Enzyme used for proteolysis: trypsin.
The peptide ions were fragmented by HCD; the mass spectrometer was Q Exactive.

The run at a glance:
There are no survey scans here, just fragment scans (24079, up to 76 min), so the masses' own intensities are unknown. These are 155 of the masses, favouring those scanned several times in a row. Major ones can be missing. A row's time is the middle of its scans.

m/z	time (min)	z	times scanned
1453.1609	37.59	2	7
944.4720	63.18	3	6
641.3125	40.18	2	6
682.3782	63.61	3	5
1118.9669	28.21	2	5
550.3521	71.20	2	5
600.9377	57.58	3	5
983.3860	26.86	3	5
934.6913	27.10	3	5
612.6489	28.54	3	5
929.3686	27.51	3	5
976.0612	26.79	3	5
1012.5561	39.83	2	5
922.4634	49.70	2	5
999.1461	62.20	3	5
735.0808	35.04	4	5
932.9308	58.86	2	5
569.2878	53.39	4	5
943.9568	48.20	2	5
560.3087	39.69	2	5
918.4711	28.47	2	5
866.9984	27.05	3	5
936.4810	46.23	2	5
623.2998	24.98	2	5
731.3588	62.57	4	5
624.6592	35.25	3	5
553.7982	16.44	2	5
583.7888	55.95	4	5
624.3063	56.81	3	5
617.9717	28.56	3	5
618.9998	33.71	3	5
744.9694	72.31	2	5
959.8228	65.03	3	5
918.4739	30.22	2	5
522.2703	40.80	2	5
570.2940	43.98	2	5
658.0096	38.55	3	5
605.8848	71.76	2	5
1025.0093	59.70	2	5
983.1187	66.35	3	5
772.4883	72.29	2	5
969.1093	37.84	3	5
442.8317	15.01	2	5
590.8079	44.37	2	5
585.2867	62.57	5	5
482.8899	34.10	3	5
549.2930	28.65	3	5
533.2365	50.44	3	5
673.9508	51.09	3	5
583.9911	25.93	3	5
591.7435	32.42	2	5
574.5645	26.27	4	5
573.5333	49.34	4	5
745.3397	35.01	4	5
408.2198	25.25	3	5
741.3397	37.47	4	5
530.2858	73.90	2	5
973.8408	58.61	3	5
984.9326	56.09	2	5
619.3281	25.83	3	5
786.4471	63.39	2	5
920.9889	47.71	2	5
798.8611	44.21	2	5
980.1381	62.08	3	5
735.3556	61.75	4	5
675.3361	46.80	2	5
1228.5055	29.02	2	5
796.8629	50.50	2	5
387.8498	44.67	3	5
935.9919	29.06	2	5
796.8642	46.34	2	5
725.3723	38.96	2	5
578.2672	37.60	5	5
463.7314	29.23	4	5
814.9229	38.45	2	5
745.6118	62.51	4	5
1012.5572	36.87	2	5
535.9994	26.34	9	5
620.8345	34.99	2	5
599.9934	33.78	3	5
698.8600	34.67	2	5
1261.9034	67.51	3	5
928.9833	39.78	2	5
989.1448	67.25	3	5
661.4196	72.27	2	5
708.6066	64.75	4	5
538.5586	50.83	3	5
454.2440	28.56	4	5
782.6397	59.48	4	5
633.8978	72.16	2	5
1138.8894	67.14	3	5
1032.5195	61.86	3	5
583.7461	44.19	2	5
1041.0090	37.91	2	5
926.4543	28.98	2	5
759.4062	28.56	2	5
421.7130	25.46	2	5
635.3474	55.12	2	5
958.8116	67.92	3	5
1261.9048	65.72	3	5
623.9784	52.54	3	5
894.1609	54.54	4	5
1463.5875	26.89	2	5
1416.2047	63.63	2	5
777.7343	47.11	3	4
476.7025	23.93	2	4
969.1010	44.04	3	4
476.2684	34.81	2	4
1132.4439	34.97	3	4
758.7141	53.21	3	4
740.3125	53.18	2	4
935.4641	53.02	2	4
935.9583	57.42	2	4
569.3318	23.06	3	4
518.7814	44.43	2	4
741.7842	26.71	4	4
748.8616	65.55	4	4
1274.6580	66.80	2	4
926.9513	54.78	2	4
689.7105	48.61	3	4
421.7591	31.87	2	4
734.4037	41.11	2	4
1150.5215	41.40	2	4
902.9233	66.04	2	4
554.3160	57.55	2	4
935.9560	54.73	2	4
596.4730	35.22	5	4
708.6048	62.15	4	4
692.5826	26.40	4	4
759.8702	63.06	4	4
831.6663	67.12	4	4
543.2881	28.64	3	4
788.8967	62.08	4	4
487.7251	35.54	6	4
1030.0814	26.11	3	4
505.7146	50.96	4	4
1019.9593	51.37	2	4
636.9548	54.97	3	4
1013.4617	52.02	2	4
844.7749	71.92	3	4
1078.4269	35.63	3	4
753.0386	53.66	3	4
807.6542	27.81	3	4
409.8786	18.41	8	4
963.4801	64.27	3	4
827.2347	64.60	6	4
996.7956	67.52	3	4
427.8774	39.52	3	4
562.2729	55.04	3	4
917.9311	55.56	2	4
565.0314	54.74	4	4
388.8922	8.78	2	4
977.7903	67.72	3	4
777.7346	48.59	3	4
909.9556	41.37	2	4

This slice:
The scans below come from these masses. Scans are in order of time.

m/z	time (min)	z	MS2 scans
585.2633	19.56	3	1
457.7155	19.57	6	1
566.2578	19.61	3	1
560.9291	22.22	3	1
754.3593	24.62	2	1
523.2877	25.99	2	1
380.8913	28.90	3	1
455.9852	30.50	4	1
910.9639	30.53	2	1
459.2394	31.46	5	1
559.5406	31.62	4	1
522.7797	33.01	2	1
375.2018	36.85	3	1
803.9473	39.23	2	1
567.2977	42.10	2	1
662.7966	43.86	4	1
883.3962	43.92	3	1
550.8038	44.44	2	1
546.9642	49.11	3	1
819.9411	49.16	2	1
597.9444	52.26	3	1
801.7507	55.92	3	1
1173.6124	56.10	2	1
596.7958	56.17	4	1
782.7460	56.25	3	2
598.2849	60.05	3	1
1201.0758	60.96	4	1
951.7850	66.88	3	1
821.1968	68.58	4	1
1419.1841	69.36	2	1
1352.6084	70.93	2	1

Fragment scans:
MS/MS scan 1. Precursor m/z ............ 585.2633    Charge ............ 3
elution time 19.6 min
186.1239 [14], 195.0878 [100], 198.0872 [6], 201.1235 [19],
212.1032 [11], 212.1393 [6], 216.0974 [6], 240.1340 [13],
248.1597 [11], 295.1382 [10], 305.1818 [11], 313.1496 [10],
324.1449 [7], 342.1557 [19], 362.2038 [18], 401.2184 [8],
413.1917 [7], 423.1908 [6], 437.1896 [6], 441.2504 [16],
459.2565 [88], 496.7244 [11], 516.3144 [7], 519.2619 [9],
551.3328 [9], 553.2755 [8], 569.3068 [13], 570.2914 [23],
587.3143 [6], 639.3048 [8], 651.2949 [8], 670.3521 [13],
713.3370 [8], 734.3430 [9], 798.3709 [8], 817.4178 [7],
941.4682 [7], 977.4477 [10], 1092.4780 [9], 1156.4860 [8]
Top candidate: GHFAK[Carbamidomethyl]DC[Carbamidomethyl]FM[Oxidation]QPGGTK, probability 0.70
Peak identities:
b2: 195.0878
internal-GGT-H2O: 198.0872
internal-PGG: 212.1032
internal-GGT: 216.0974
y2: 248.1597
y3: 305.1818
internal-PGGT: 313.1496
b3-H2O: 324.1449
b3: 342.1557
y4: 362.2038
b4: 413.1917
b7++: 437.1896
y5-H2O: 441.2504
y5: 459.2565
y6-H2O: 569.3068
y6-NH3: 570.2914
y6: 587.3143
y7-CH4SO: 670.3521
b6: 713.3370
y7: 734.3430
y8-CH4SO: 817.4178
y9-CH4SO: 977.4477
y10-CH4SO: 1092.4780
y10: 1156.4860

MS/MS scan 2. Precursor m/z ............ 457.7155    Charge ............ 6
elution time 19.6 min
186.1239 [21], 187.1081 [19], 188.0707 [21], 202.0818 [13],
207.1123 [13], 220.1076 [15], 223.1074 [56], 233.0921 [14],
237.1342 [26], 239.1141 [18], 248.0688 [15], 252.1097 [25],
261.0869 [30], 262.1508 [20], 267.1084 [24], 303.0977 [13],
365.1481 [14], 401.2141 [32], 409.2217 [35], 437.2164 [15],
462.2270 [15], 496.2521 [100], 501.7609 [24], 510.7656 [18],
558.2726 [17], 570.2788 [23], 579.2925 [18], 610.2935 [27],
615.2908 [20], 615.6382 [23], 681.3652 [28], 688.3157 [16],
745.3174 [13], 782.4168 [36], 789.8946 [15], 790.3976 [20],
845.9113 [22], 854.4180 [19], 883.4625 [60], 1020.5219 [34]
Top candidate: NSYSC[Carbamidomethyl]SVVHEGLHNHHTTK[Carbamidomethyl]SFSR, probability 0.90
Peak identities:
internal-SV: 187.1081
b2: 202.0818
internal-VH: 237.1342
internal-HT: 239.1141
internal-SC[Carbamidomethyl]: 248.0688
internal-HN: 252.1097
y2: 262.1508
internal-HE: 267.1084
b3: 365.1481
y3: 409.2217
internal-HEGL: 437.2164
y4: 496.2521
y8-H2O++: 501.7609
y8++: 510.7656
y9++: 579.2925
y15+++: 615.6382
y5: 681.3652
y6: 782.4168
y13++: 789.8946
y13++ iso1: 790.3976
y14-NH3++: 845.9113
y14++: 854.4180
y7: 883.4625
y8: 1020.5219

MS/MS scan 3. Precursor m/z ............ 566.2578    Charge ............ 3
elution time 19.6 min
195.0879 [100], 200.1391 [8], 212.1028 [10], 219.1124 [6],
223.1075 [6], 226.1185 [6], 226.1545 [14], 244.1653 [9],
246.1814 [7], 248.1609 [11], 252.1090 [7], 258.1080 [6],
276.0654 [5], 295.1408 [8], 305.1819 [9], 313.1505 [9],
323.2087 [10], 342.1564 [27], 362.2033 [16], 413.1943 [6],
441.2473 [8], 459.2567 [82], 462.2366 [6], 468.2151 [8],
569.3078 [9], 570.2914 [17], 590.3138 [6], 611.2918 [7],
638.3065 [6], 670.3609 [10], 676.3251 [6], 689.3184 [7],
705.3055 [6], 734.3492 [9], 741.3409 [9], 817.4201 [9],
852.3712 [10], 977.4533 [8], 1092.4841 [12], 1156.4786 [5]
Top candidate: GHFAKDC[Carbamidomethyl]FM[Oxidation]QPGGTK, probability 0.99
Peak identities:
b2: 195.0879
internal-AK: 200.1391
internal-PGG: 212.1028
internal-FA: 219.1124
internal-QP: 226.1185
y2: 248.1609
internal-DC[Carbamidomethyl]: 276.0654
y3: 305.1819
internal-PGGT: 313.1505
b3: 342.1564
y4: 362.2033
b4: 413.1943
y5-H2O: 441.2473
y5: 459.2567
internal-FAKD: 462.2366
y6-H2O: 569.3078
y6-NH3: 570.2914
b6-H2O: 638.3065
y7: 734.3492
y8-CH4SO: 817.4201
y9-CH4SO: 977.4533
y10-CH4SO: 1092.4841
y10: 1156.4786

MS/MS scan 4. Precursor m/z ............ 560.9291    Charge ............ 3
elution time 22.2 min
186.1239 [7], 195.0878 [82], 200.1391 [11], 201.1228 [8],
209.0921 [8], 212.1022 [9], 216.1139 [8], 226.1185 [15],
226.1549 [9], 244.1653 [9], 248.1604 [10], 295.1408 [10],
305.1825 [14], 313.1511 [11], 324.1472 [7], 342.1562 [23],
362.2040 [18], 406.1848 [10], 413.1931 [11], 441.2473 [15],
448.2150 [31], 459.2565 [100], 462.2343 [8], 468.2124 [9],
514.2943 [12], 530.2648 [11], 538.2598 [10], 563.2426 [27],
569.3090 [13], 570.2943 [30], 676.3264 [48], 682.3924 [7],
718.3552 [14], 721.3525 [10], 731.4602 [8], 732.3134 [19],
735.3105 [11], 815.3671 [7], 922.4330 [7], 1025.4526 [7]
Compared with scan 3, the neutral mass is about 15.99 Da lighter. Recurring here: that scan's b2, b3, b4, y2, y3, y4 and y5. Moved by the same mass: scan 3's y7 to 718.3552.
Top candidate: GHFAKDC[Carbamidomethyl]FMQPGGTK, probability 0.99
Peak identities:
b2: 195.0878
internal-AK: 200.1391
internal-PGG: 212.1022
internal-QP: 226.1185
y2: 248.1604
y3: 305.1825
internal-PGGT: 313.1511
b3-H2O: 324.1472
b3: 342.1562
y4: 362.2040
b4: 413.1931
y5-H2O: 441.2473
y5: 459.2565
internal-FAKD: 462.2343
y6-H2O: 569.3090
y6-NH3: 570.2943
y7: 718.3552
y9: 1025.4526

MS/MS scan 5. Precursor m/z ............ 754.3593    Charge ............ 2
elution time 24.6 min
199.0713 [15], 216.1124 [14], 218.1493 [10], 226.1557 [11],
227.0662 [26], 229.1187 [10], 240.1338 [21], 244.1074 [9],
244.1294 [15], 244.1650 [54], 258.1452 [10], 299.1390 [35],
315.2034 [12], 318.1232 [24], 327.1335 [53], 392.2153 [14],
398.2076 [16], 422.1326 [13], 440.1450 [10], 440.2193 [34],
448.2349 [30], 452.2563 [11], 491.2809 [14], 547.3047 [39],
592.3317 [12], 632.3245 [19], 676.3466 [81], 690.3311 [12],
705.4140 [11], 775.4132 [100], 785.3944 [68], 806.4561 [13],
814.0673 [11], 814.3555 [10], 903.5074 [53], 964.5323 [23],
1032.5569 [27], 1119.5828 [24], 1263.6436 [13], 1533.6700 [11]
Top candidate: EDGSSEKVEVLC[Carbamidomethyl]R, probability 0.99
Peak identities:
b2-H2O: 227.0662
internal-VE: 229.1187
internal-EK-H2O: 240.1338
internal-EK: 258.1452
y2-NH3: 318.1232
y3: 448.2349
y7++: 452.2563
y4: 547.3047
y11++: 632.3245
y5: 676.3466
y6: 775.4132
b8-H2O: 814.3555
y7: 903.5074
y8: 1032.5569
y9: 1119.5828
y11: 1263.6436

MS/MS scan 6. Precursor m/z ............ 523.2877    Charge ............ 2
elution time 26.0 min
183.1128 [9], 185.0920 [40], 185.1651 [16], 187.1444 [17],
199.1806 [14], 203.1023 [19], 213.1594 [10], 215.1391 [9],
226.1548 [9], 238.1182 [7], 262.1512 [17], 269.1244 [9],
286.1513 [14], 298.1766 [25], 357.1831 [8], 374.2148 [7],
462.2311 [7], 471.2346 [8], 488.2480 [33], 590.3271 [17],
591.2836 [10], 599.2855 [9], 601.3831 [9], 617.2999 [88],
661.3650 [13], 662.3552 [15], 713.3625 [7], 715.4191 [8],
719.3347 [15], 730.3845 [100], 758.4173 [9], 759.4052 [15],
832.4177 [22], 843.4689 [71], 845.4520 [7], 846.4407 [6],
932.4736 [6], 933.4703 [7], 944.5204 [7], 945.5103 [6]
Top candidate: TTLLENAQR, probability 0.99
Peak identities:
b2-H2O: 185.0920
internal-TL-CO: 187.1444
b2: 203.1023
internal-TL: 215.1391
y2-NH3: 286.1513
b3-H2O: 298.1766
y3: 374.2148
y4-NH3: 471.2346
y5-H2O: 599.2855
y5: 617.2999
y6-NH3: 713.3625
y6: 730.3845
y7: 843.4689
y8: 944.5204

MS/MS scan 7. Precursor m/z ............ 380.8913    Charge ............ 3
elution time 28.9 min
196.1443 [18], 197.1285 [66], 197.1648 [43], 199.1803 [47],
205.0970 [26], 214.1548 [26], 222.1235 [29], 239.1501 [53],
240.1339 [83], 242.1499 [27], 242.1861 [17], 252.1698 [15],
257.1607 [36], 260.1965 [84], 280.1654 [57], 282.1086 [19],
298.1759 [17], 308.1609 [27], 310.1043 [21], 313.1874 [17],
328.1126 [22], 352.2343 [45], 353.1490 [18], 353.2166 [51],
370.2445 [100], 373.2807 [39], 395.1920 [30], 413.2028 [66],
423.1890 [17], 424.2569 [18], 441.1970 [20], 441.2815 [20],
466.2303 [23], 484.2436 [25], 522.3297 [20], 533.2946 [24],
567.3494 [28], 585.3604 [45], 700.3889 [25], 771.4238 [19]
Top candidate: KQLADET[Dehydrated]LLK, probability 0.65; alternatively KQLADE[Dehydrated]TLLK, probability 0.20
Peak identities, taking the likeliest candidate:
internal-T[Dehydrated]L: 197.1285
internal-QL-CO: 214.1548
b2-H2O: 239.1501
b2-NH3: 240.1339
internal-QL: 242.1499
y2-H2O: 242.1861
b2: 257.1607
y2: 260.1965
internal-DET[Dehydrated]-H2O: 310.1043
internal-QLA: 313.1874
internal-DET[Dehydrated]: 328.1126
b3-H2O: 352.2343
b3-NH3: 353.2166
b3: 370.2445
y3: 373.2807
b4-NH3: 424.2569
internal-DET[Dehydrated]L: 441.1970
b4: 441.2815
y5-H2O: 567.3494
y5: 585.3604
y6: 700.3889
y7: 771.4238

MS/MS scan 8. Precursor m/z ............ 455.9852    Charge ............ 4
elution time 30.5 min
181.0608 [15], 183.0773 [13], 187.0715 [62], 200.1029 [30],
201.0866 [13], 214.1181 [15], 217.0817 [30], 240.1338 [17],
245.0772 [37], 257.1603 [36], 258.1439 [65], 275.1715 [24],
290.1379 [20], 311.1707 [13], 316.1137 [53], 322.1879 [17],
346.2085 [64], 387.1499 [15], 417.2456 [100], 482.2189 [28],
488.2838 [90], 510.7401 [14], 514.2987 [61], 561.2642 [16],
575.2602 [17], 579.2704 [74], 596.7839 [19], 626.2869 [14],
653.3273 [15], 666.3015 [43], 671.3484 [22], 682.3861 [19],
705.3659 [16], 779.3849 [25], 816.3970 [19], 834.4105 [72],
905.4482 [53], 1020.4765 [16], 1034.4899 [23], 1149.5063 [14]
Top candidate: ADEAYRKADEALAAAQK, probability 0.99
Peak identities:
internal-EA-H2O: 183.0773
b2: 187.0715
internal-AQ: 200.1029
internal-EA: 201.0866
internal-AAA: 214.1181
internal-DE-CO: 217.0817
internal-DE: 245.0772
y2-H2O: 257.1603
y2-NH3: 258.1439
y2: 275.1715
b3: 316.1137
y3: 346.2085
b4: 387.1499
y4: 417.2456
y5: 488.2838
b9++: 510.7401
b10++: 575.2602
b7-H2O: 816.3970
b7: 834.4105
b8: 905.4482
b9: 1020.4765
Likely interfering peptide: NM[Oxidation]SVHLSPC[Carbamidomethyl]FR, charge 3, m/z 455.21; its peaks: y2 322.1879, y3 482.2189, y4 579.2704, y5 666.3015, y6 779.3849

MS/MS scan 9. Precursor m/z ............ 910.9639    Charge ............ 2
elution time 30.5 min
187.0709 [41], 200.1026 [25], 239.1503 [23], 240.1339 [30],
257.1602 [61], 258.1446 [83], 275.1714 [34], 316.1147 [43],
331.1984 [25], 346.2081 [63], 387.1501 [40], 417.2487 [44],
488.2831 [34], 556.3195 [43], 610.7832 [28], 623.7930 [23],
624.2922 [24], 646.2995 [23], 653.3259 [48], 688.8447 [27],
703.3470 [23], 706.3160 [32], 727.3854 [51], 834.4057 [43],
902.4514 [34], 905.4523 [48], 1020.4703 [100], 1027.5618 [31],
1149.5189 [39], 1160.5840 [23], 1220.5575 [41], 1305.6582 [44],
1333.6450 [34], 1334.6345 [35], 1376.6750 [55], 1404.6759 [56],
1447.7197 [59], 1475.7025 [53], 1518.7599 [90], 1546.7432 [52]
The same neutral mass as scan 8, in a different charge state and at about the same time. Recurring here: scan 8's b4, b7, b8, b9, y2, y3, y4 and y5.
Top candidate: ADEAYRKADEALAAAQK, probability 0.99
Peak identities:
b2: 187.0709
internal-AQ: 200.1026
y2-H2O: 257.1602
y2-NH3: 258.1446
y2: 275.1714
b3: 316.1147
y3: 346.2081
b4: 387.1501
y4: 417.2487
y5: 488.2831
b11++: 610.7832
b6: 706.3160
b7: 834.4057
prec-NH3++: 902.4514
b8: 905.4523
b9: 1020.4703
b10: 1149.5189
b11: 1220.5575
b12: 1333.6450
a13: 1376.6750
b13: 1404.6759
a14: 1447.7197
b14: 1475.7025
a15: 1518.7599
b15: 1546.7432

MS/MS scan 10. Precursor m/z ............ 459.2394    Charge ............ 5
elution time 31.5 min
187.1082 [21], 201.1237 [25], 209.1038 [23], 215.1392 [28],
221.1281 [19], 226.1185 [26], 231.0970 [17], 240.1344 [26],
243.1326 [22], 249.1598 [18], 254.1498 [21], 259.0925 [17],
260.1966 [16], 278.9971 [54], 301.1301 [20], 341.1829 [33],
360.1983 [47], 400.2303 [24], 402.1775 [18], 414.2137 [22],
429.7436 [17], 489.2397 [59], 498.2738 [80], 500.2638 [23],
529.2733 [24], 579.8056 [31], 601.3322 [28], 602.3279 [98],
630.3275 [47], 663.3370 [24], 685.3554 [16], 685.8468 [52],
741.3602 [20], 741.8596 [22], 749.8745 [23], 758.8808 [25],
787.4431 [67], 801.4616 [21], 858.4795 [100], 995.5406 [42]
Top candidate: LYKEELEQTYHAK[Carbamidomethyl]LENAR, probability 0.90
Peak identities:
internal-HA: 209.1038
internal-EL-CO: 215.1392
internal-EE-CO: 231.0970
internal-EL: 243.1326
a2: 249.1598
internal-EE: 259.0925
internal-YH: 301.1301
y3: 360.1983
internal-TYH: 402.1775
y7++: 429.7436
y4: 489.2397
y8++: 498.2738
y9++: 579.8056
y5: 602.3279
y10++: 630.3275
b5: 663.3370
y11-H2O++: 685.3554
y11-NH3++: 685.8468
y12-H2O++: 749.8745
y12++: 758.8808
y6: 787.4431
y7: 858.4795
y8: 995.5406

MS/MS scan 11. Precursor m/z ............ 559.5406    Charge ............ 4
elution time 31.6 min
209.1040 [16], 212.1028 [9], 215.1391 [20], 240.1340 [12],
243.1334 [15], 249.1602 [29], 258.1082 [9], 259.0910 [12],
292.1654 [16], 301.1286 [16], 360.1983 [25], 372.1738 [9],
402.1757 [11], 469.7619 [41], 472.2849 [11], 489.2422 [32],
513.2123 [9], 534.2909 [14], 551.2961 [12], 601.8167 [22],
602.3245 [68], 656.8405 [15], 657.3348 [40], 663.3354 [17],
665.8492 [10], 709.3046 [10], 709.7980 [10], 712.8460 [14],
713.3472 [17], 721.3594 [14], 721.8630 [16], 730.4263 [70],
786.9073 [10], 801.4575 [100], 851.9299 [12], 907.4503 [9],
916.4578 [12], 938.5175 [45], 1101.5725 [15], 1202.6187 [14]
Against scan 10, this peptide measures about 57.03 Da lighter. Shared peaks include that scan's b5, y3, y4 and y5. Moved by the same mass, divided by the ion's charge: that scan's y6 to 730.4263, y7 to 801.4575, y8 to 938.5175, y8++ to 469.7619, y9++ to 551.2961.
Top candidate: LYKEELEQTYHAKLENAR, probability 0.99
Peak identities:
internal-HA: 209.1040
internal-EL-CO: 215.1391
internal-EL: 243.1334
a2: 249.1602
internal-EQ: 258.1082
internal-EE: 259.0910
internal-YK: 292.1654
internal-YH: 301.1286
y3: 360.1983
internal-EEL: 372.1738
internal-TYH: 402.1757
y8++: 469.7619
y4: 489.2422
b4: 534.2909
y9++: 551.2961
y10++: 601.8167
y5: 602.3245
y11-H2O++: 656.8405
y11-NH3++: 657.3348
b5: 663.3354
y11++: 665.8492
y12-H2O++: 721.3594
y12-NH3++: 721.8630
y6: 730.4263
y13++: 786.9073
y7: 801.4575
y8: 938.5175
y9: 1101.5725
y10: 1202.6187

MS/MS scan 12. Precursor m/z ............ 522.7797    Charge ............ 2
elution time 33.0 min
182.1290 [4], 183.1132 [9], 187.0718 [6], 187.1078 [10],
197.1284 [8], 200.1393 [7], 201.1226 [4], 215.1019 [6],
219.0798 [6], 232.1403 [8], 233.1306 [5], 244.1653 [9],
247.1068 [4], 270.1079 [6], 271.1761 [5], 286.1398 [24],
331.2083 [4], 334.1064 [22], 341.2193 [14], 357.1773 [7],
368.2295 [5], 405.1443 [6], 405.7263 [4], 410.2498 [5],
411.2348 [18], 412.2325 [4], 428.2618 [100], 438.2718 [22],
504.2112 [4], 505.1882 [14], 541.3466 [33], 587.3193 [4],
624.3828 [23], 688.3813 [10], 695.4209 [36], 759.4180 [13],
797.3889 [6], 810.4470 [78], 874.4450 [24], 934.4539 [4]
Top candidate: AVDAM[Oxidation]IPVGR, probability 0.99
Peak identities:
internal-DA: 187.0718
internal-VD-CO: 187.1078
internal-PV: 197.1284
internal-VD: 215.1019
internal-AM[Oxidation]: 219.0798
y2: 232.1403
y5++: 271.1761
b3: 286.1398
y3: 331.2083
internal-DAM[Oxidation]: 334.1064
b4: 357.1773
y4-H2O: 410.2498
y4-NH3: 411.2348
y4: 428.2618
b5: 504.2112
y5: 541.3466
y6-CH4SO: 624.3828
y6: 688.3813
y7-CH4SO: 695.4209
y7: 759.4180
y8-CH4SO: 810.4470
y8: 874.4450

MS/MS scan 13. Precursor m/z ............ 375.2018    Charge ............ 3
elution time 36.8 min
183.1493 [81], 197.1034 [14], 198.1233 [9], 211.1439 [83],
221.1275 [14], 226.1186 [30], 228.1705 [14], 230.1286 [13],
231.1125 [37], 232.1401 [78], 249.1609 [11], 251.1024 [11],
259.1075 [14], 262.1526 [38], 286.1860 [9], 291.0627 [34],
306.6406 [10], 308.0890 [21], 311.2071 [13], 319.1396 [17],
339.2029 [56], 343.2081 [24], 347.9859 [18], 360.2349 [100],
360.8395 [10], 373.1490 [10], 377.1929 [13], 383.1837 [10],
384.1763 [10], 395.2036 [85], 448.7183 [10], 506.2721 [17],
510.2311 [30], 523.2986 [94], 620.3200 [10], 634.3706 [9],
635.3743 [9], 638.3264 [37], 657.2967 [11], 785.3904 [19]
Top candidate: [Delta:H(2)C(2)]-LAQFDYGRK, probability 0.90
Peak identities:
a2: 183.1493
b2: 211.1439
y4++: 262.1526
y2-NH3: 286.1860
a3: 311.2071
b3: 339.2029
y3-NH3: 343.2081
y3: 360.2349
internal-YGR: 377.1929
y7-NH3++: 448.7183
y4-NH3: 506.2721
y4: 523.2986
y5-H2O: 620.3200
y5: 638.3264
y6: 785.3904

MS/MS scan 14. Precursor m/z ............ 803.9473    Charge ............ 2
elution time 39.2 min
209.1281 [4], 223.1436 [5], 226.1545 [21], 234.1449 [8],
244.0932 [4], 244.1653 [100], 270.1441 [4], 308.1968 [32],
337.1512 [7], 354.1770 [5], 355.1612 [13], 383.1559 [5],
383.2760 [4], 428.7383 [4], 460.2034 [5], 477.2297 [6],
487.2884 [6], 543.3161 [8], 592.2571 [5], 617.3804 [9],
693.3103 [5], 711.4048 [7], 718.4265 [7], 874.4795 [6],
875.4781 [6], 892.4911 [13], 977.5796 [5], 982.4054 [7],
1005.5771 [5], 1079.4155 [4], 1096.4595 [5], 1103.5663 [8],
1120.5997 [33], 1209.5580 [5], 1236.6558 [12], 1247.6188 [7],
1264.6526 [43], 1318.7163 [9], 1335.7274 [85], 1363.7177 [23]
Top candidate: RLIYATSSLDSGVPK, probability 0.99
Peak identities:
y2-H2O: 226.1545
y2: 244.1653
b3: 383.2760
y5: 487.2884
b5: 617.3804
b6: 718.4265
b8-H2O: 874.4795
b8-H2O iso1: 875.4781
b8: 892.4911
a9: 977.5796
b9: 1005.5771
b10-NH3: 1103.5663
b10: 1120.5997
a12: 1236.6558
b12-NH3: 1247.6188
b12: 1264.6526
a13: 1335.7274
b13: 1363.7177

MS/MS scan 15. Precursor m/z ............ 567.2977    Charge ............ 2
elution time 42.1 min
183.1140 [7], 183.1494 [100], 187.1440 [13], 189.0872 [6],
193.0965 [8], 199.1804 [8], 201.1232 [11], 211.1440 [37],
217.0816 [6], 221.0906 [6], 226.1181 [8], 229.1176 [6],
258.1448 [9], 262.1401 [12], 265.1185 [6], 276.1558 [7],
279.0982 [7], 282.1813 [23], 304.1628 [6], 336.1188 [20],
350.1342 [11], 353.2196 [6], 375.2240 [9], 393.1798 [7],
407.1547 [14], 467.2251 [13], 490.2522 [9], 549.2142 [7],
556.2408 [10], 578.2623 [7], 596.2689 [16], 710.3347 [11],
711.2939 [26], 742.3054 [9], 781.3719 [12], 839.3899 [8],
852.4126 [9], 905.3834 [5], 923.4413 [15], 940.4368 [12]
Top candidate: [Delta:H(2)C(2)]-ALAAAGYDVEK, probability 0.85
Peak identities:
a2: 183.1494
internal-GY-CO: 193.0965
internal-VE-CO: 201.1232
b2: 211.1440
internal-GY: 221.0906
internal-VE: 229.1176
y2-H2O: 258.1448
y2: 276.1558
internal-YD: 279.0982
b3: 282.1813
internal-GYD: 336.1188
b4: 353.2196
y3: 375.2240
internal-AGYD: 407.1547
y4: 490.2522
y6: 710.3347
y7: 781.3719
y8: 852.4126
y9: 923.4413

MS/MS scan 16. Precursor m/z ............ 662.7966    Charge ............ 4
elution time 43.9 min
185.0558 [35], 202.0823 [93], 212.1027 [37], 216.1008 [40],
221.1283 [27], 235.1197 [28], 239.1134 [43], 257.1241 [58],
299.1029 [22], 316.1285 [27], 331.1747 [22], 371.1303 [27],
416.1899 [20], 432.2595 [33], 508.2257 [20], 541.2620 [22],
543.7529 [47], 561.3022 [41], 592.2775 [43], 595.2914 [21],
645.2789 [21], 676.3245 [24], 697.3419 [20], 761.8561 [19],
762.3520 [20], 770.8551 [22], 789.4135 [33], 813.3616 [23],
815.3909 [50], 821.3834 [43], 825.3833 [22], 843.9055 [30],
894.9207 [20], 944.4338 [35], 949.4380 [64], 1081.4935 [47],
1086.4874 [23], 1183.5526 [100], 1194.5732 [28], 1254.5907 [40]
Top candidate: SNWEAGNTFTC[Carbamidomethyl]SVLHEGLHNHHT, probability 0.99
Peak identities:
b2-NH3: 185.0558
b2: 202.0823
y2-H2O: 239.1134
y2: 257.1241
internal-WE: 316.1285
y4: 508.2257
y5: 645.2789
y13-H2O++: 761.8561
y13-NH3++: 762.3520
y13++: 770.8551
y7: 815.3909
y14++: 821.3834
y15++: 894.9207
y8: 944.4338
y9: 1081.4935
y10: 1194.5732

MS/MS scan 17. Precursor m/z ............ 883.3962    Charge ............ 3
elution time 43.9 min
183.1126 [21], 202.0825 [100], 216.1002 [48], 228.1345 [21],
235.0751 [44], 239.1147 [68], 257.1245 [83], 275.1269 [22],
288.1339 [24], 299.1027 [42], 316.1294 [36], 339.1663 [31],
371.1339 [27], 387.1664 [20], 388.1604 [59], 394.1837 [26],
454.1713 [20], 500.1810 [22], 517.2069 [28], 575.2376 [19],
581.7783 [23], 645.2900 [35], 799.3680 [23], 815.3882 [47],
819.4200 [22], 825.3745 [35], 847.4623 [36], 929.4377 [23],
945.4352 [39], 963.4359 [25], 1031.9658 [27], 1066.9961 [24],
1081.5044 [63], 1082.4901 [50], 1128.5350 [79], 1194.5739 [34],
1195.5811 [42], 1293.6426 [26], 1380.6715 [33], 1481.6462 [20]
Same neutral mass as scan 16, in a different charge state and at about the same time. Recurring here: scan 16's b2, y2, y5, y7, y9 and y10.
Top candidate: SNWEAGNTFTC[Carbamidomethyl]SVLHEGLHNHHT, probability 0.99
Peak identities:
b2: 202.0825
y2-H2O: 239.1147
y2: 257.1245
internal-HH: 275.1269
internal-WE-CO: 288.1339
internal-WE: 316.1294
b3-NH3: 371.1339
internal-WEA: 387.1664
b3: 388.1604
y3: 394.1837
b4-NH3: 500.1810
b4: 517.2069
y5: 645.2900
y7: 815.3882
y16++: 945.4352
y9: 1081.5044
y10: 1194.5739
y10 iso1: 1195.5811
y11: 1293.6426
y12: 1380.6715

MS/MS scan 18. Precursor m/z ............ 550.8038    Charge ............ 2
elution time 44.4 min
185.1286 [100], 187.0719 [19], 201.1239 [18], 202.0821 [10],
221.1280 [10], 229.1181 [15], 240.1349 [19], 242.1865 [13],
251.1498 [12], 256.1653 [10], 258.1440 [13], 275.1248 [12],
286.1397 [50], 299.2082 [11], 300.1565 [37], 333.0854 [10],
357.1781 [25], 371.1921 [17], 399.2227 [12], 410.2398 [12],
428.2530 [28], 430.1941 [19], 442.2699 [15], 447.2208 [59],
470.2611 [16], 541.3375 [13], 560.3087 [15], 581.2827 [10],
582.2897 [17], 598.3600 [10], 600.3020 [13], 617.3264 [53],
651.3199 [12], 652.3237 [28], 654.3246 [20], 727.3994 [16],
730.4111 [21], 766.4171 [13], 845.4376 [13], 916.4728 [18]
Top candidate: ALADLGLKEGN, probability 0.99
Peak identities:
b2: 185.1286
internal-AD: 187.0719
internal-DL-CO: 201.1239
internal-DL: 229.1181
internal-KE-H2O: 240.1349
internal-LK: 242.1865
b3: 256.1653
internal-KE: 258.1440
internal-DLG: 286.1397
internal-GLK: 299.2082
internal-LAD: 300.1565
internal-ADLG: 357.1781
b4: 371.1921
internal-DLGL: 399.2227
internal-GLKE: 428.2530
y4-NH3: 430.1941
y4: 447.2208
y5: 560.3087
y6-NH3: 600.3020
y6: 617.3264
y7: 730.4111
y8: 845.4376
y9: 916.4728

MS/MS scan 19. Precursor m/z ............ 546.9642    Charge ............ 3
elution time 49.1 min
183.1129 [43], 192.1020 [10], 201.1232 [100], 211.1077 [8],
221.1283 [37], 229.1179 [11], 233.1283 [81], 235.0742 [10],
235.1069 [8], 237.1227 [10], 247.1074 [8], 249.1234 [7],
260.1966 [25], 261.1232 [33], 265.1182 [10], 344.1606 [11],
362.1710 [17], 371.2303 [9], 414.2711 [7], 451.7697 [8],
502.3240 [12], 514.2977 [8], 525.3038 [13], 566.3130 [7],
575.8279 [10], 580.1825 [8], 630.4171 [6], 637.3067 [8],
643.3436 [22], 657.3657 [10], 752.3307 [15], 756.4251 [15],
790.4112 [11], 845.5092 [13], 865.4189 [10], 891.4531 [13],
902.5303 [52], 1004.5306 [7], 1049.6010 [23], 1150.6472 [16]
Top candidate: EVPYTFGGGTKLEIK, probability 0.99
Peak identities:
a2: 201.1232
b2-H2O: 211.1077
internal-TF-CO: 221.1283
b2: 229.1179
internal-PY-CO: 233.1283
internal-YT-CO: 237.1227
internal-YT-H2O: 247.1074
internal-TF: 249.1234
y2: 260.1966
internal-PY: 261.1232
internal-YT: 265.1182
internal-PYT-H2O: 344.1606
internal-PYT: 362.1710
y3-H2O: 371.2303
y9++: 451.7697
y4: 502.3240
y10++: 525.3038
y11++: 575.8279
y5: 630.4171
y12++: 657.3657
y8: 845.5092
y9: 902.5303
y10: 1049.6010
y11: 1150.6472

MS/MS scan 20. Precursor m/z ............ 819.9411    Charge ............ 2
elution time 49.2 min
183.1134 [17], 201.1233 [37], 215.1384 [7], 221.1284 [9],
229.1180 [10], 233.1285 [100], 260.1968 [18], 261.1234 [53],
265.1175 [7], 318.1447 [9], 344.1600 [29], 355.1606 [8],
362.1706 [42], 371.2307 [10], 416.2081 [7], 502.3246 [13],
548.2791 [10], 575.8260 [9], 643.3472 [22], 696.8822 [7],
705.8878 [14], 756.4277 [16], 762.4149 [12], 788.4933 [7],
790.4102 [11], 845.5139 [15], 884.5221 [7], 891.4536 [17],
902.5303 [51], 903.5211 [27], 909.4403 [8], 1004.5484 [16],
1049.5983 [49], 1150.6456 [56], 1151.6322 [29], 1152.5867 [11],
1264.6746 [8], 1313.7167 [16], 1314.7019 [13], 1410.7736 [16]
Same neutral mass as scan 19, in a different charge state and at about the same time. The peaks in common include scan 19's b2, y2, y4, y8, y9, y10, y11 and y11++.
Top candidate: EVPYTFGGGTKLEIK, probability 0.99
Peak identities:
a2: 201.1233
b2: 229.1180
internal-PY-CO: 233.1285
y2: 260.1968
internal-PY: 261.1234
internal-YT: 265.1175
internal-PYT-H2O: 344.1600
internal-PYT: 362.1706
y3-H2O: 371.2307
y4: 502.3246
y11++: 575.8260
y13-H2O++: 696.8822
y13++: 705.8878
y7: 788.4933
y8: 845.5139
y9-H2O: 884.5221
y9: 902.5303
y10: 1049.5983
y11: 1150.6456
y12: 1313.7167
y13: 1410.7736

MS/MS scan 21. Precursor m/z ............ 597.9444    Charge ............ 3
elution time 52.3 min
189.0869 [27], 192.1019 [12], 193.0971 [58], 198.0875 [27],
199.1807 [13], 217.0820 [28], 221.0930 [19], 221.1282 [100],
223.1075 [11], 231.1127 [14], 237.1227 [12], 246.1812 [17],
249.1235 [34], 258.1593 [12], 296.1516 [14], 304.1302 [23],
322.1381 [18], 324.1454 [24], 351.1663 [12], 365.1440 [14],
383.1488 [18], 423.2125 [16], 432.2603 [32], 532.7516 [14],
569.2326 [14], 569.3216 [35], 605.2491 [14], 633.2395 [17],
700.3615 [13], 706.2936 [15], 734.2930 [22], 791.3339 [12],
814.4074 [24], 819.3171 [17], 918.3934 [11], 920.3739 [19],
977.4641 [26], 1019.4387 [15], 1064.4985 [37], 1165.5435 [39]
Top candidate: ASGYTFTSYNMHWVK, probability 0.99
Peak identities:
b3-H2O: 198.0875
y2: 246.1812
internal-GYT-H2O: 304.1302
internal-GYT: 322.1381
internal-SYN: 365.1440
internal-NMH: 383.1488
internal-HWV: 423.2125
y3: 432.2603
y8++: 532.7516
internal-NMHW: 569.2326
y4: 569.3216
y5: 700.3615
y6: 814.4074
y7: 977.4641
y8: 1064.4985
y9: 1165.5435

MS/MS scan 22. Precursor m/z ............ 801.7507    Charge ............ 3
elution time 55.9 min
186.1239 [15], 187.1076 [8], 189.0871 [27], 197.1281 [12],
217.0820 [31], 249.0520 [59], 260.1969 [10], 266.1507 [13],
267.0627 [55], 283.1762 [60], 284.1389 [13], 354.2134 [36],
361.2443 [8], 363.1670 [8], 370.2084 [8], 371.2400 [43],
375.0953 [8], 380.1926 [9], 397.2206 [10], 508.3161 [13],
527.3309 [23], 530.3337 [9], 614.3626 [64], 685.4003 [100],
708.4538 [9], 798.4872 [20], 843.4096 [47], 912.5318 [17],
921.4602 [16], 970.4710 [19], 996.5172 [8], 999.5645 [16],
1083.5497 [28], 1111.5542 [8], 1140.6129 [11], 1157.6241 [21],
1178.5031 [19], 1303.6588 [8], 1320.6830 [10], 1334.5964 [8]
Top candidate: SETSPK[Carbamidomethyl]PWIYGTSNLASGVPVR, probability 0.65
Peak identities:
y3++: 186.1239
a2: 189.0871
internal-VP: 197.1281
b2: 217.0820
internal-PK[Carbamidomethyl]: 283.1762
internal-PW: 284.1389
y3-NH3: 354.2134
internal-SPK[Carbamidomethyl]: 370.2084
y3: 371.2400
y5: 527.3309
y6: 614.3626
y7: 685.4003
y8: 798.4872
y9: 912.5318
b8: 970.4710
y10: 999.5645
b9: 1083.5497
y12-NH3: 1140.6129
y12: 1157.6241
y13-NH3: 1303.6588
y13: 1320.6830

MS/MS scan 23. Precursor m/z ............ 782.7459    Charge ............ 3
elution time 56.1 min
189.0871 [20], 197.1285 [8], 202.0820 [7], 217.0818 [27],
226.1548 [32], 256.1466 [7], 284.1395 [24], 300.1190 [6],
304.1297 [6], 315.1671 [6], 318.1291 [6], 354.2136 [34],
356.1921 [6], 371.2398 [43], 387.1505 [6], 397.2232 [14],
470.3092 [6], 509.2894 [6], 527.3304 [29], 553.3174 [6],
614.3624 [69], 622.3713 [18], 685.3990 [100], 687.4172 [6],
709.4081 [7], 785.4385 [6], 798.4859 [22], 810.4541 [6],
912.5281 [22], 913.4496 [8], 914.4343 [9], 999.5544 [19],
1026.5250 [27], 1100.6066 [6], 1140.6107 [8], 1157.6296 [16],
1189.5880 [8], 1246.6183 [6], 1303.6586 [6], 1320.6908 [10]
Top candidate: SETSPKPWIYGTSNLASGVPVR, probability 0.99
Peak identities:
a2: 189.0871
internal-VP: 197.1285
internal-SN: 202.0820
b2: 217.0818
internal-PK: 226.1548
internal-PW-CO: 256.1466
internal-PW: 284.1395
b3-H2O: 300.1190
internal-SNL: 315.1671
b3: 318.1291
y3-NH3: 354.2136
y3: 371.2398
b4-H2O: 387.1505
internal-PWI: 397.2232
y4: 470.3092
internal-PKPW: 509.2894
y5: 527.3304
y6: 614.3624
internal-PKPWI: 622.3713
y7: 685.3990
internal-PKPWIY: 785.4385
y8: 798.4859
y9: 912.5281
b8: 913.4496
y10: 999.5544
b9: 1026.5250
y11: 1100.6066
y12-NH3: 1140.6107
y12: 1157.6296
b10: 1189.5880
b11: 1246.6183
y13-NH3: 1303.6586
y13: 1320.6908

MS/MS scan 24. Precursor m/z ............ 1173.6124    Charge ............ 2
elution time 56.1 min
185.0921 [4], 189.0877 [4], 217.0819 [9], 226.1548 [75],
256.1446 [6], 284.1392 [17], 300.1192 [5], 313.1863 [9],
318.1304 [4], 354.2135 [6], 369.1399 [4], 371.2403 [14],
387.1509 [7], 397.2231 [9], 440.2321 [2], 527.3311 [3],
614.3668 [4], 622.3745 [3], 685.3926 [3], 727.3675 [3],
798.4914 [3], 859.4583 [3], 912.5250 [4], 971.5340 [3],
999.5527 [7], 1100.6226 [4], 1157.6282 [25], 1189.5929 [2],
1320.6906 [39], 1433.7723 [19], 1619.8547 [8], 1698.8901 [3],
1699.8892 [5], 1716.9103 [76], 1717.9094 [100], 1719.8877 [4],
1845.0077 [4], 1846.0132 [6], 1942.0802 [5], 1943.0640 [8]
The same neutral mass as scan 23, at another charge and at about the same time. The peaks in common include scan 23's y6, y7, y8, y9, y10, y11, y12 and y13.
Top candidate: SETSPKPWIYGTSNLASGVPVR, probability 0.99
Peak identities:
internal-SP: 185.0921
a2: 189.0877
b2: 217.0819
internal-PK: 226.1548
internal-PW-CO: 256.1446
internal-PW: 284.1392
b3-H2O: 300.1192
internal-SPK: 313.1863
b3: 318.1304
y3-NH3: 354.2135
y3: 371.2403
b4-H2O: 387.1509
internal-PWI: 397.2231
y5: 527.3311
y6: 614.3668
internal-PKPWI: 622.3745
y7: 685.3926
b7: 727.3675
y8: 798.4914
y9: 912.5250
y18++: 971.5340
y10: 999.5527
y11: 1100.6226
y12: 1157.6282
b10: 1189.5929
y13: 1320.6906
y14: 1433.7723
y15: 1619.8547
y16-H2O: 1698.8901
y16-NH3: 1699.8892
y16: 1716.9103
y16 iso1: 1717.9094
y17: 1845.0077
y17 iso1: 1846.0132
y18: 1942.0802

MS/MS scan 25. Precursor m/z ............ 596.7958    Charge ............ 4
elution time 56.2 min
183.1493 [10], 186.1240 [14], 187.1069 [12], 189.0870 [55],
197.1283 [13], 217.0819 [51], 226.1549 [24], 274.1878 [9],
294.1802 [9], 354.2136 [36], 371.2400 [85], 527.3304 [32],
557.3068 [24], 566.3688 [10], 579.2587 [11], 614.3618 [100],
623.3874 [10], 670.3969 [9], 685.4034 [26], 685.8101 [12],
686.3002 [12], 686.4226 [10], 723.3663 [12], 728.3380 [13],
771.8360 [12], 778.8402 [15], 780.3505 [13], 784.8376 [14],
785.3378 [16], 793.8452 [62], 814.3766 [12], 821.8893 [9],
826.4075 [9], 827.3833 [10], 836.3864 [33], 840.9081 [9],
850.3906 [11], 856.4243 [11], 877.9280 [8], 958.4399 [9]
Top candidate: not identified

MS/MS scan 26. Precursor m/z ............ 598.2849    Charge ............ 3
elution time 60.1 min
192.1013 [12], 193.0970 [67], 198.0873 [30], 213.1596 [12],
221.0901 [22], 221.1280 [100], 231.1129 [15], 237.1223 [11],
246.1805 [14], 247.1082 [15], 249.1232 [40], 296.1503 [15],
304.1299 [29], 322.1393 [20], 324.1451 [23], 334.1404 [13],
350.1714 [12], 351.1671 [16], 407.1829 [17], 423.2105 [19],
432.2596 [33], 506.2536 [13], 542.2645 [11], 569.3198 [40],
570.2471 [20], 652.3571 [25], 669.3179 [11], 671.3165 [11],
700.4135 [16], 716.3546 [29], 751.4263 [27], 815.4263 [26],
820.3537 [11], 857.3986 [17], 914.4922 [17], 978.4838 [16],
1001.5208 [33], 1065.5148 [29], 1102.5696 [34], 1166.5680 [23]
Top candidate: ASGYTFTSYVM[Oxidation]HWVK, probability 0.99
Peak identities:
b3-H2O: 198.0873
y2: 246.1805
internal-GYT-H2O: 304.1299
internal-GYT: 322.1393
y5-NH3++: 350.1714
internal-HWV: 423.2105
y3: 432.2596
y4: 569.3198
internal-VM[Oxidation]HW: 570.2471
y5-CH4SO: 652.3571
y5: 716.3546
y6-CH4SO: 751.4263
y6: 815.4263
y7-CH4SO: 914.4922
y7: 978.4838
y8-CH4SO: 1001.5208
y8: 1065.5148
y9-CH4SO: 1102.5696
y9: 1166.5680

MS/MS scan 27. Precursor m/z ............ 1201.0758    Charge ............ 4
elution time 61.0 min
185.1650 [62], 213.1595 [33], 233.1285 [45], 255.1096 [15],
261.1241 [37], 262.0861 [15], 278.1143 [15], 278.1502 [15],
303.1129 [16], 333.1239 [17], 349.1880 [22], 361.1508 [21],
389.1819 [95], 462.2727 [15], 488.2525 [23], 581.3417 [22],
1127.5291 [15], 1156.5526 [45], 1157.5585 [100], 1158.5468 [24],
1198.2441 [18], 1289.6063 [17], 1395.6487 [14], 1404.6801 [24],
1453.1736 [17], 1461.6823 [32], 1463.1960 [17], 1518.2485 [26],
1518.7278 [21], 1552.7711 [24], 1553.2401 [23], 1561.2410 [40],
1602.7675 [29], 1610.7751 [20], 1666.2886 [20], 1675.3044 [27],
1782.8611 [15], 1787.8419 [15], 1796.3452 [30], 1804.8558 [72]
Top candidate: none found

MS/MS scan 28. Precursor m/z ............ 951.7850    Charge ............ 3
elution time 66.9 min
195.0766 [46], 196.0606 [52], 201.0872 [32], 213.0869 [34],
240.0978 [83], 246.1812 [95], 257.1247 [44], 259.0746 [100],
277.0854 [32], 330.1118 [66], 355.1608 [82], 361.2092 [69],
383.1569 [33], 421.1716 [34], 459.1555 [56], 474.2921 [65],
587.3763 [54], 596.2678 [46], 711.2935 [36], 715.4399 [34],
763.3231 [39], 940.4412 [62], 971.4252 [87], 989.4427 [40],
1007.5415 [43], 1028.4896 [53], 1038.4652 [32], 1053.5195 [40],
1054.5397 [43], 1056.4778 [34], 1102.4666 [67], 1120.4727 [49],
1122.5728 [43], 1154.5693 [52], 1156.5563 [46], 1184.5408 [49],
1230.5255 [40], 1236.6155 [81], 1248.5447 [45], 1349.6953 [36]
Top candidate: EM[Oxidation]AEIRDQMQQQLNDYEQLLDVK, probability 0.99
Peak identities:
internal-AE: 201.0872
b2-CH4SO: 213.0869
y2: 246.1812
internal-QQ: 257.1247
b2-H2O: 259.0746
b2: 277.0854
b3-H2O: 330.1118
y3: 361.2092
internal-YEQ: 421.1716
b4-H2O: 459.1555
y4: 474.2921
y5: 587.3763
y6: 715.4399
b8-H2O: 971.4252
b8: 989.4427
y8: 1007.5415
b9-CH4SO: 1056.4778
b9-H2O: 1102.4666
b9: 1120.4727
y9: 1122.5728
b10-CH4SO: 1184.5408
b10-H2O: 1230.5255
y10: 1236.6155
b10: 1248.5447
y11: 1349.6953

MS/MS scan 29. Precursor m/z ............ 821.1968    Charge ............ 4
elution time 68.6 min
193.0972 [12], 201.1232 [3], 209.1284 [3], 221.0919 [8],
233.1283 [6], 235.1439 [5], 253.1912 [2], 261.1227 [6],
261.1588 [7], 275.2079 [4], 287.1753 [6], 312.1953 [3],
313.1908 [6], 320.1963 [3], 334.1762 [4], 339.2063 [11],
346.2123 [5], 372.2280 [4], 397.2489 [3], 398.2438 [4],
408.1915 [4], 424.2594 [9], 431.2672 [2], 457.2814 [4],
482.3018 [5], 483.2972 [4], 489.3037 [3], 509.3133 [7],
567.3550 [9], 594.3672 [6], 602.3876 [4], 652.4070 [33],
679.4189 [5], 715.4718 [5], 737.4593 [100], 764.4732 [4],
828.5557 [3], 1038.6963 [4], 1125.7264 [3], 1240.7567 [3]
Top candidate: GYLSPYFVNKPETMVAELDSPLILLVDKK selected as M+2, probability 0.65; alternatively GYLSPYFVN[Deamidated]KPETMVAELDSPLILLVDKK selected as M+1, probability 0.25
Peak identities, taking the likeliest candidate:
a2: 193.0972
b2: 221.0919
y2: 275.2079
b3: 334.1762
y3-H2O: 372.2280
y4: 489.3037
y5: 602.3876
y6: 715.4718
y7: 828.5557
y9: 1038.6963
y10: 1125.7264
y11: 1240.7567

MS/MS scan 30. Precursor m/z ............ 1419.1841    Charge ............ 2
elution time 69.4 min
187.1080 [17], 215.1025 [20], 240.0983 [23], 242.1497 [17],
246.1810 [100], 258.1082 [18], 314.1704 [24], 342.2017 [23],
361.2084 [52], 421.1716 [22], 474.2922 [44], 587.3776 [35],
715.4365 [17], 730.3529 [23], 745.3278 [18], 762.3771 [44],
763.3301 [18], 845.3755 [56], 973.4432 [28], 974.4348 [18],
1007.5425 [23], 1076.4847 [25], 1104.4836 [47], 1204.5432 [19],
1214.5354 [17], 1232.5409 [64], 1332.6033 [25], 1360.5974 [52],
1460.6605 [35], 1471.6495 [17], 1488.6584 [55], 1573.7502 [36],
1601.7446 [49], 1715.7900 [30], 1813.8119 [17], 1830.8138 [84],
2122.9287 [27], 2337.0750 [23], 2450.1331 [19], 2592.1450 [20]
Compared with scan 28, the neutral mass is about 15.98 Da lighter. Recurring here: that scan's y2, y3, y4, y5, y6 and y8. Shifted by that mass: that scan's b8 to 973.4432, b9 to 1104.4836, b10 to 1232.5409.
Top candidate: EMAEIRDQMQQQLNDYEQLLDVK, probability 0.99
Peak identities:
internal-DV-CO: 187.1080
internal-DV: 215.1025
internal-EQ-H2O: 240.0983
internal-QL: 242.1497
y2: 246.1810
internal-EQ: 258.1082
internal-AEI: 314.1704
internal-LLD: 342.2017
y3: 361.2084
internal-YEQ: 421.1716
y4: 474.2922
y5: 587.3776
y6: 715.4365
b6: 730.3529
b7: 845.3755
b8: 973.4432
y8: 1007.5425
a9: 1076.4847
b9: 1104.4836
a10: 1204.5432
b10-H2O: 1214.5354
b10: 1232.5409
a11: 1332.6033
b11: 1360.5974
a12: 1460.6605
b12: 1488.6584
a13: 1573.7502
b13: 1601.7446
b14: 1715.7900
b15: 1830.8138
b17: 2122.9287

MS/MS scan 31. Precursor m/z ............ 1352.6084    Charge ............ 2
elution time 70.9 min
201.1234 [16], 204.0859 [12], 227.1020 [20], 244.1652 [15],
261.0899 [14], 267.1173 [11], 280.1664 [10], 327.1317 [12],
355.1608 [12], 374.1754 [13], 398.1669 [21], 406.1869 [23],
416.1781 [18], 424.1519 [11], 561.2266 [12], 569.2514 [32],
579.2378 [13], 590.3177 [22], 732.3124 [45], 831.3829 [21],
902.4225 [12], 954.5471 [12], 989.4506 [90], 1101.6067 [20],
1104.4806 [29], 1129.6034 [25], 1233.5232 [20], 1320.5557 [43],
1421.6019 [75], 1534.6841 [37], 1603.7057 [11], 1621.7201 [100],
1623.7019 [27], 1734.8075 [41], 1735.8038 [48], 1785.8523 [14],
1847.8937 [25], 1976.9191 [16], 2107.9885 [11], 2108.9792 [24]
Top candidate: SSSTAYMQLNSLTSEDSAVYYC[Carbamidomethyl]AR, probability 0.95
Peak identities:
internal-SL: 201.1234
y3: 406.1869
b5-H2O: 416.1781
y4: 569.2514
b6-H2O: 579.2378
y5: 732.3124
y6: 831.3829
y7: 902.4225
y8: 989.4506
y9: 1104.4806
y10: 1233.5232
y11: 1320.5557
y12: 1421.6019
y13: 1534.6841
y14-H2O: 1603.7057
y14: 1621.7201
y17: 1976.9191

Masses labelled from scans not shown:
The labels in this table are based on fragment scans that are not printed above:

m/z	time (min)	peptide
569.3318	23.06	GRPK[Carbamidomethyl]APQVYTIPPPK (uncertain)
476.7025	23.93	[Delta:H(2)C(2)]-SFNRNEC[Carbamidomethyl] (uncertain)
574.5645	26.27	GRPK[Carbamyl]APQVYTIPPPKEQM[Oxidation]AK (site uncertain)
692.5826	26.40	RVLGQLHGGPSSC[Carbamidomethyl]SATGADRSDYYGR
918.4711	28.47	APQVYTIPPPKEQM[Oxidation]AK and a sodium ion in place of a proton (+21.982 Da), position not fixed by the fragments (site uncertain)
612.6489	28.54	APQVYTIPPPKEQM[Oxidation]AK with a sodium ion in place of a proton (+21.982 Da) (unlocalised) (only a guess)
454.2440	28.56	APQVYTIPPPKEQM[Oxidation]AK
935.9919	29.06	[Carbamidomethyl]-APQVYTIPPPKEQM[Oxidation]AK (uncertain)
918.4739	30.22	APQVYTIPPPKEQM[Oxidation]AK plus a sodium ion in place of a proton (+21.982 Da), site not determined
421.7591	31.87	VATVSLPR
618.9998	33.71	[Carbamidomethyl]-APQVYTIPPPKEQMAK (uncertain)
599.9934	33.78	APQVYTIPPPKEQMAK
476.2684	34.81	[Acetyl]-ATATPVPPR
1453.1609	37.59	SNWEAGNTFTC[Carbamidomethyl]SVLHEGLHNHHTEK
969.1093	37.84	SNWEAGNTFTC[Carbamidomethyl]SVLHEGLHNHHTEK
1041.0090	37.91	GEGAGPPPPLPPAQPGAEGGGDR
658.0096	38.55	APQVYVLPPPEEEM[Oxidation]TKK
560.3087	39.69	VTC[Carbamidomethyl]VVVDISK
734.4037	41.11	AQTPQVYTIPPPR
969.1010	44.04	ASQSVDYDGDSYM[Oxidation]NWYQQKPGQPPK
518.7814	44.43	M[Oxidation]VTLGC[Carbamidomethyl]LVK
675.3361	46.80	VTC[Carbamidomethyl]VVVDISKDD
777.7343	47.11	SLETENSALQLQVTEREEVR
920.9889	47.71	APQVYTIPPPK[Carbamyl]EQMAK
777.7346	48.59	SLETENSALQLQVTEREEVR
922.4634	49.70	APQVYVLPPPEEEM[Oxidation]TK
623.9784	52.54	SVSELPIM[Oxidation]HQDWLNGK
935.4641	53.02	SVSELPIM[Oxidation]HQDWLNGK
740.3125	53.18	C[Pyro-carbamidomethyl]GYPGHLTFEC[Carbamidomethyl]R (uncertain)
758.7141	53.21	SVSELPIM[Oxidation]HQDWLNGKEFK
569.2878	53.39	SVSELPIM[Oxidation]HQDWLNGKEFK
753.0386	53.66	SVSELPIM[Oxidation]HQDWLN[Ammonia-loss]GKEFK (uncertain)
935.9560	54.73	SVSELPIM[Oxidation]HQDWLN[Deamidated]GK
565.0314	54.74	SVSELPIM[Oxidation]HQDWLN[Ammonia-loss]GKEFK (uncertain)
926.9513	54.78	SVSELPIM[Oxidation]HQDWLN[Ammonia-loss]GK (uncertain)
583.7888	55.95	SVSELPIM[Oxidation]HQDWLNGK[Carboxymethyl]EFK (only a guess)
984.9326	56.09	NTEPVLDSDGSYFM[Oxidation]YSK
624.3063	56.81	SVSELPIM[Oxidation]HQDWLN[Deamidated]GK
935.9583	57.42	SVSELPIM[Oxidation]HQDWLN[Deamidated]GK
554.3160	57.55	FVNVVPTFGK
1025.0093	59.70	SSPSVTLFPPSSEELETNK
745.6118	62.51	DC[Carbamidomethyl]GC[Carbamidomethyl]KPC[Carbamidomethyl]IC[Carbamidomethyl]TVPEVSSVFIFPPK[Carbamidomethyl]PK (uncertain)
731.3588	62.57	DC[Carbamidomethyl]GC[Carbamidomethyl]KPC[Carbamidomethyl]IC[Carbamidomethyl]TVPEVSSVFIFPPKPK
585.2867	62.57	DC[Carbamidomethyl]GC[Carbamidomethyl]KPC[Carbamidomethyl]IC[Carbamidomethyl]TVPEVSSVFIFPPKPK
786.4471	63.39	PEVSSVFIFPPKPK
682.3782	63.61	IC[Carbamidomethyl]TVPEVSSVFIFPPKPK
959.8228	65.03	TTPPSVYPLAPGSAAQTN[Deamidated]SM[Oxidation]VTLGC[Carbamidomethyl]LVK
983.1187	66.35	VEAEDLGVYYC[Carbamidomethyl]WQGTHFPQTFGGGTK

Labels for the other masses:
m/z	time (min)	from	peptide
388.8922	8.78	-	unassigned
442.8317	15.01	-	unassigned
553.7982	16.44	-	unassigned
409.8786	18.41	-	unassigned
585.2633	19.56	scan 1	GHFAK[Carbamidomethyl]DC[Carbamidomethyl]FM[Oxidation]QPGGTK (uncertain)
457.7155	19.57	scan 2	NSYSC[Carbamidomethyl]SVVHEGLHNHHTTK[Carbamidomethyl]SFSR
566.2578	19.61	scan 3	GHFAKDC[Carbamidomethyl]FM[Oxidation]QPGGTK
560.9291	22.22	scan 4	GHFAKDC[Carbamidomethyl]FMQPGGTK
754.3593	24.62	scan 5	EDGSSEKVEVLC[Carbamidomethyl]R
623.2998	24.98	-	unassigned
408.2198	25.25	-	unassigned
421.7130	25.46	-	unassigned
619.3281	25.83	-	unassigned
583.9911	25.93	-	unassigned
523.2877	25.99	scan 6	TTLLENAQR
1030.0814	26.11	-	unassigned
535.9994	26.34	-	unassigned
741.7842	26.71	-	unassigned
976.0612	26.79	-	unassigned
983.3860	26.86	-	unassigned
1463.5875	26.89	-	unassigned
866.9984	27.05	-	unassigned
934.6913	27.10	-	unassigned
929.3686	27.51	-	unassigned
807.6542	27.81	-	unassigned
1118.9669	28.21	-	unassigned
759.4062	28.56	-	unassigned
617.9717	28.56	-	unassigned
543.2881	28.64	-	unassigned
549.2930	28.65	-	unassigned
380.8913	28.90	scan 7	KQLADET[Dehydrated]LLK (site uncertain)
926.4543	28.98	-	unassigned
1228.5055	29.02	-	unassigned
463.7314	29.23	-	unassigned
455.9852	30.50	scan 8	ADEAYRKADEALAAAQK
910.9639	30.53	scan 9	ADEAYRKADEALAAAQK
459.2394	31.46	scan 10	LYKEELEQTYHAK[Carbamidomethyl]LENAR
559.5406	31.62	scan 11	LYKEELEQTYHAKLENAR
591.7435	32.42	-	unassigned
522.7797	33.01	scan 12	AVDAM[Oxidation]IPVGR
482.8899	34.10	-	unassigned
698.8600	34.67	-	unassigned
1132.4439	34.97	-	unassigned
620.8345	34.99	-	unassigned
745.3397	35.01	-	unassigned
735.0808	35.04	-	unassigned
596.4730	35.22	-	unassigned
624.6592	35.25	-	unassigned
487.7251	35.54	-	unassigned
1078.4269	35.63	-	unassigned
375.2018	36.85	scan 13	[Delta:H(2)C(2)]-LAQFDYGRK
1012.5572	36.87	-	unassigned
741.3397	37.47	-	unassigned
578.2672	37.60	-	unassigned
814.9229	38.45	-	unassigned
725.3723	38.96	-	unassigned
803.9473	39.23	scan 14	RLIYATSSLDSGVPK
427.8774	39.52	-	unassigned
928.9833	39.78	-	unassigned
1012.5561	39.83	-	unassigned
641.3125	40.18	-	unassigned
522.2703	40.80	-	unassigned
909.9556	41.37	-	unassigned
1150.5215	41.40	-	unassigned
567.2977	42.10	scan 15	[Delta:H(2)C(2)]-ALAAAGYDVEK
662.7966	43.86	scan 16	SNWEAGNTFTC[Carbamidomethyl]SVLHEGLHNHHT
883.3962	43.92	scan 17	SNWEAGNTFTC[Carbamidomethyl]SVLHEGLHNHHT
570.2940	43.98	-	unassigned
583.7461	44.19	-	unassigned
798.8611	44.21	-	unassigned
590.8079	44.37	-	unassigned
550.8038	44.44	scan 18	ALADLGLKEGN
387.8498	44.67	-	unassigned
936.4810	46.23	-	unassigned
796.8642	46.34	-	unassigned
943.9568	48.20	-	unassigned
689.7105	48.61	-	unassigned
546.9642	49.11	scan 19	EVPYTFGGGTKLEIK
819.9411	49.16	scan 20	EVPYTFGGGTKLEIK
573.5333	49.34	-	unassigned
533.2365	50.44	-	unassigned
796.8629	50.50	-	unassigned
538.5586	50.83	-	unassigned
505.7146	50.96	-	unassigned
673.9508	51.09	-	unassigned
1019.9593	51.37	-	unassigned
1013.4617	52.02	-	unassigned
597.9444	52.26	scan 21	ASGYTFTSYNMHWVK
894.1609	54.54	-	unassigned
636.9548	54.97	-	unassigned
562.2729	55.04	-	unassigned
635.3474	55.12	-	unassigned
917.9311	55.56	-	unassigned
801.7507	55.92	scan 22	SETSPK[Carbamidomethyl]PWIYGTSNLASGVPVR (uncertain)
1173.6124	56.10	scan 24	SETSPKPWIYGTSNLASGVPVR
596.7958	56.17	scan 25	unassigned
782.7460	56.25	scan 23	SETSPKPWIYGTSNLASGVPVR
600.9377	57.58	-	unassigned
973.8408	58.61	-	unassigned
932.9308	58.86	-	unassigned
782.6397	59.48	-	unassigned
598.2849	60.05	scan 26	ASGYTFTSYVM[Oxidation]HWVK
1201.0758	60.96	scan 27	unassigned
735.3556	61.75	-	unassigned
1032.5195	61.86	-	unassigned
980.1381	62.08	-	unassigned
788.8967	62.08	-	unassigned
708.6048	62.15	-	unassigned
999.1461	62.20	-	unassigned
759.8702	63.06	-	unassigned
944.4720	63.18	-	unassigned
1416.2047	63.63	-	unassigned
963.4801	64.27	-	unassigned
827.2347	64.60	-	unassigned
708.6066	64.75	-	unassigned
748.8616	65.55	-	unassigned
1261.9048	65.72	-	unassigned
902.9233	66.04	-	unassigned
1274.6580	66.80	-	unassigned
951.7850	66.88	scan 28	EM[Oxidation]AEIRDQMQQQLNDYEQLLDVK
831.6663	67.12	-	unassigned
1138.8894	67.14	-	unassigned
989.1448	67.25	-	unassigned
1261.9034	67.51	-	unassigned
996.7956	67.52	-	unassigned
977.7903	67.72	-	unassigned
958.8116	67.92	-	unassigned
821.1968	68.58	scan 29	GYLSPYFVNKPETMVAELDSPLILLVDKK selected as M+2 (uncertain)
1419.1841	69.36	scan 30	EMAEIRDQMQQQLNDYEQLLDVK
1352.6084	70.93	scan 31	SSSTAYMQLNSLTSEDSAVYYC[Carbamidomethyl]AR
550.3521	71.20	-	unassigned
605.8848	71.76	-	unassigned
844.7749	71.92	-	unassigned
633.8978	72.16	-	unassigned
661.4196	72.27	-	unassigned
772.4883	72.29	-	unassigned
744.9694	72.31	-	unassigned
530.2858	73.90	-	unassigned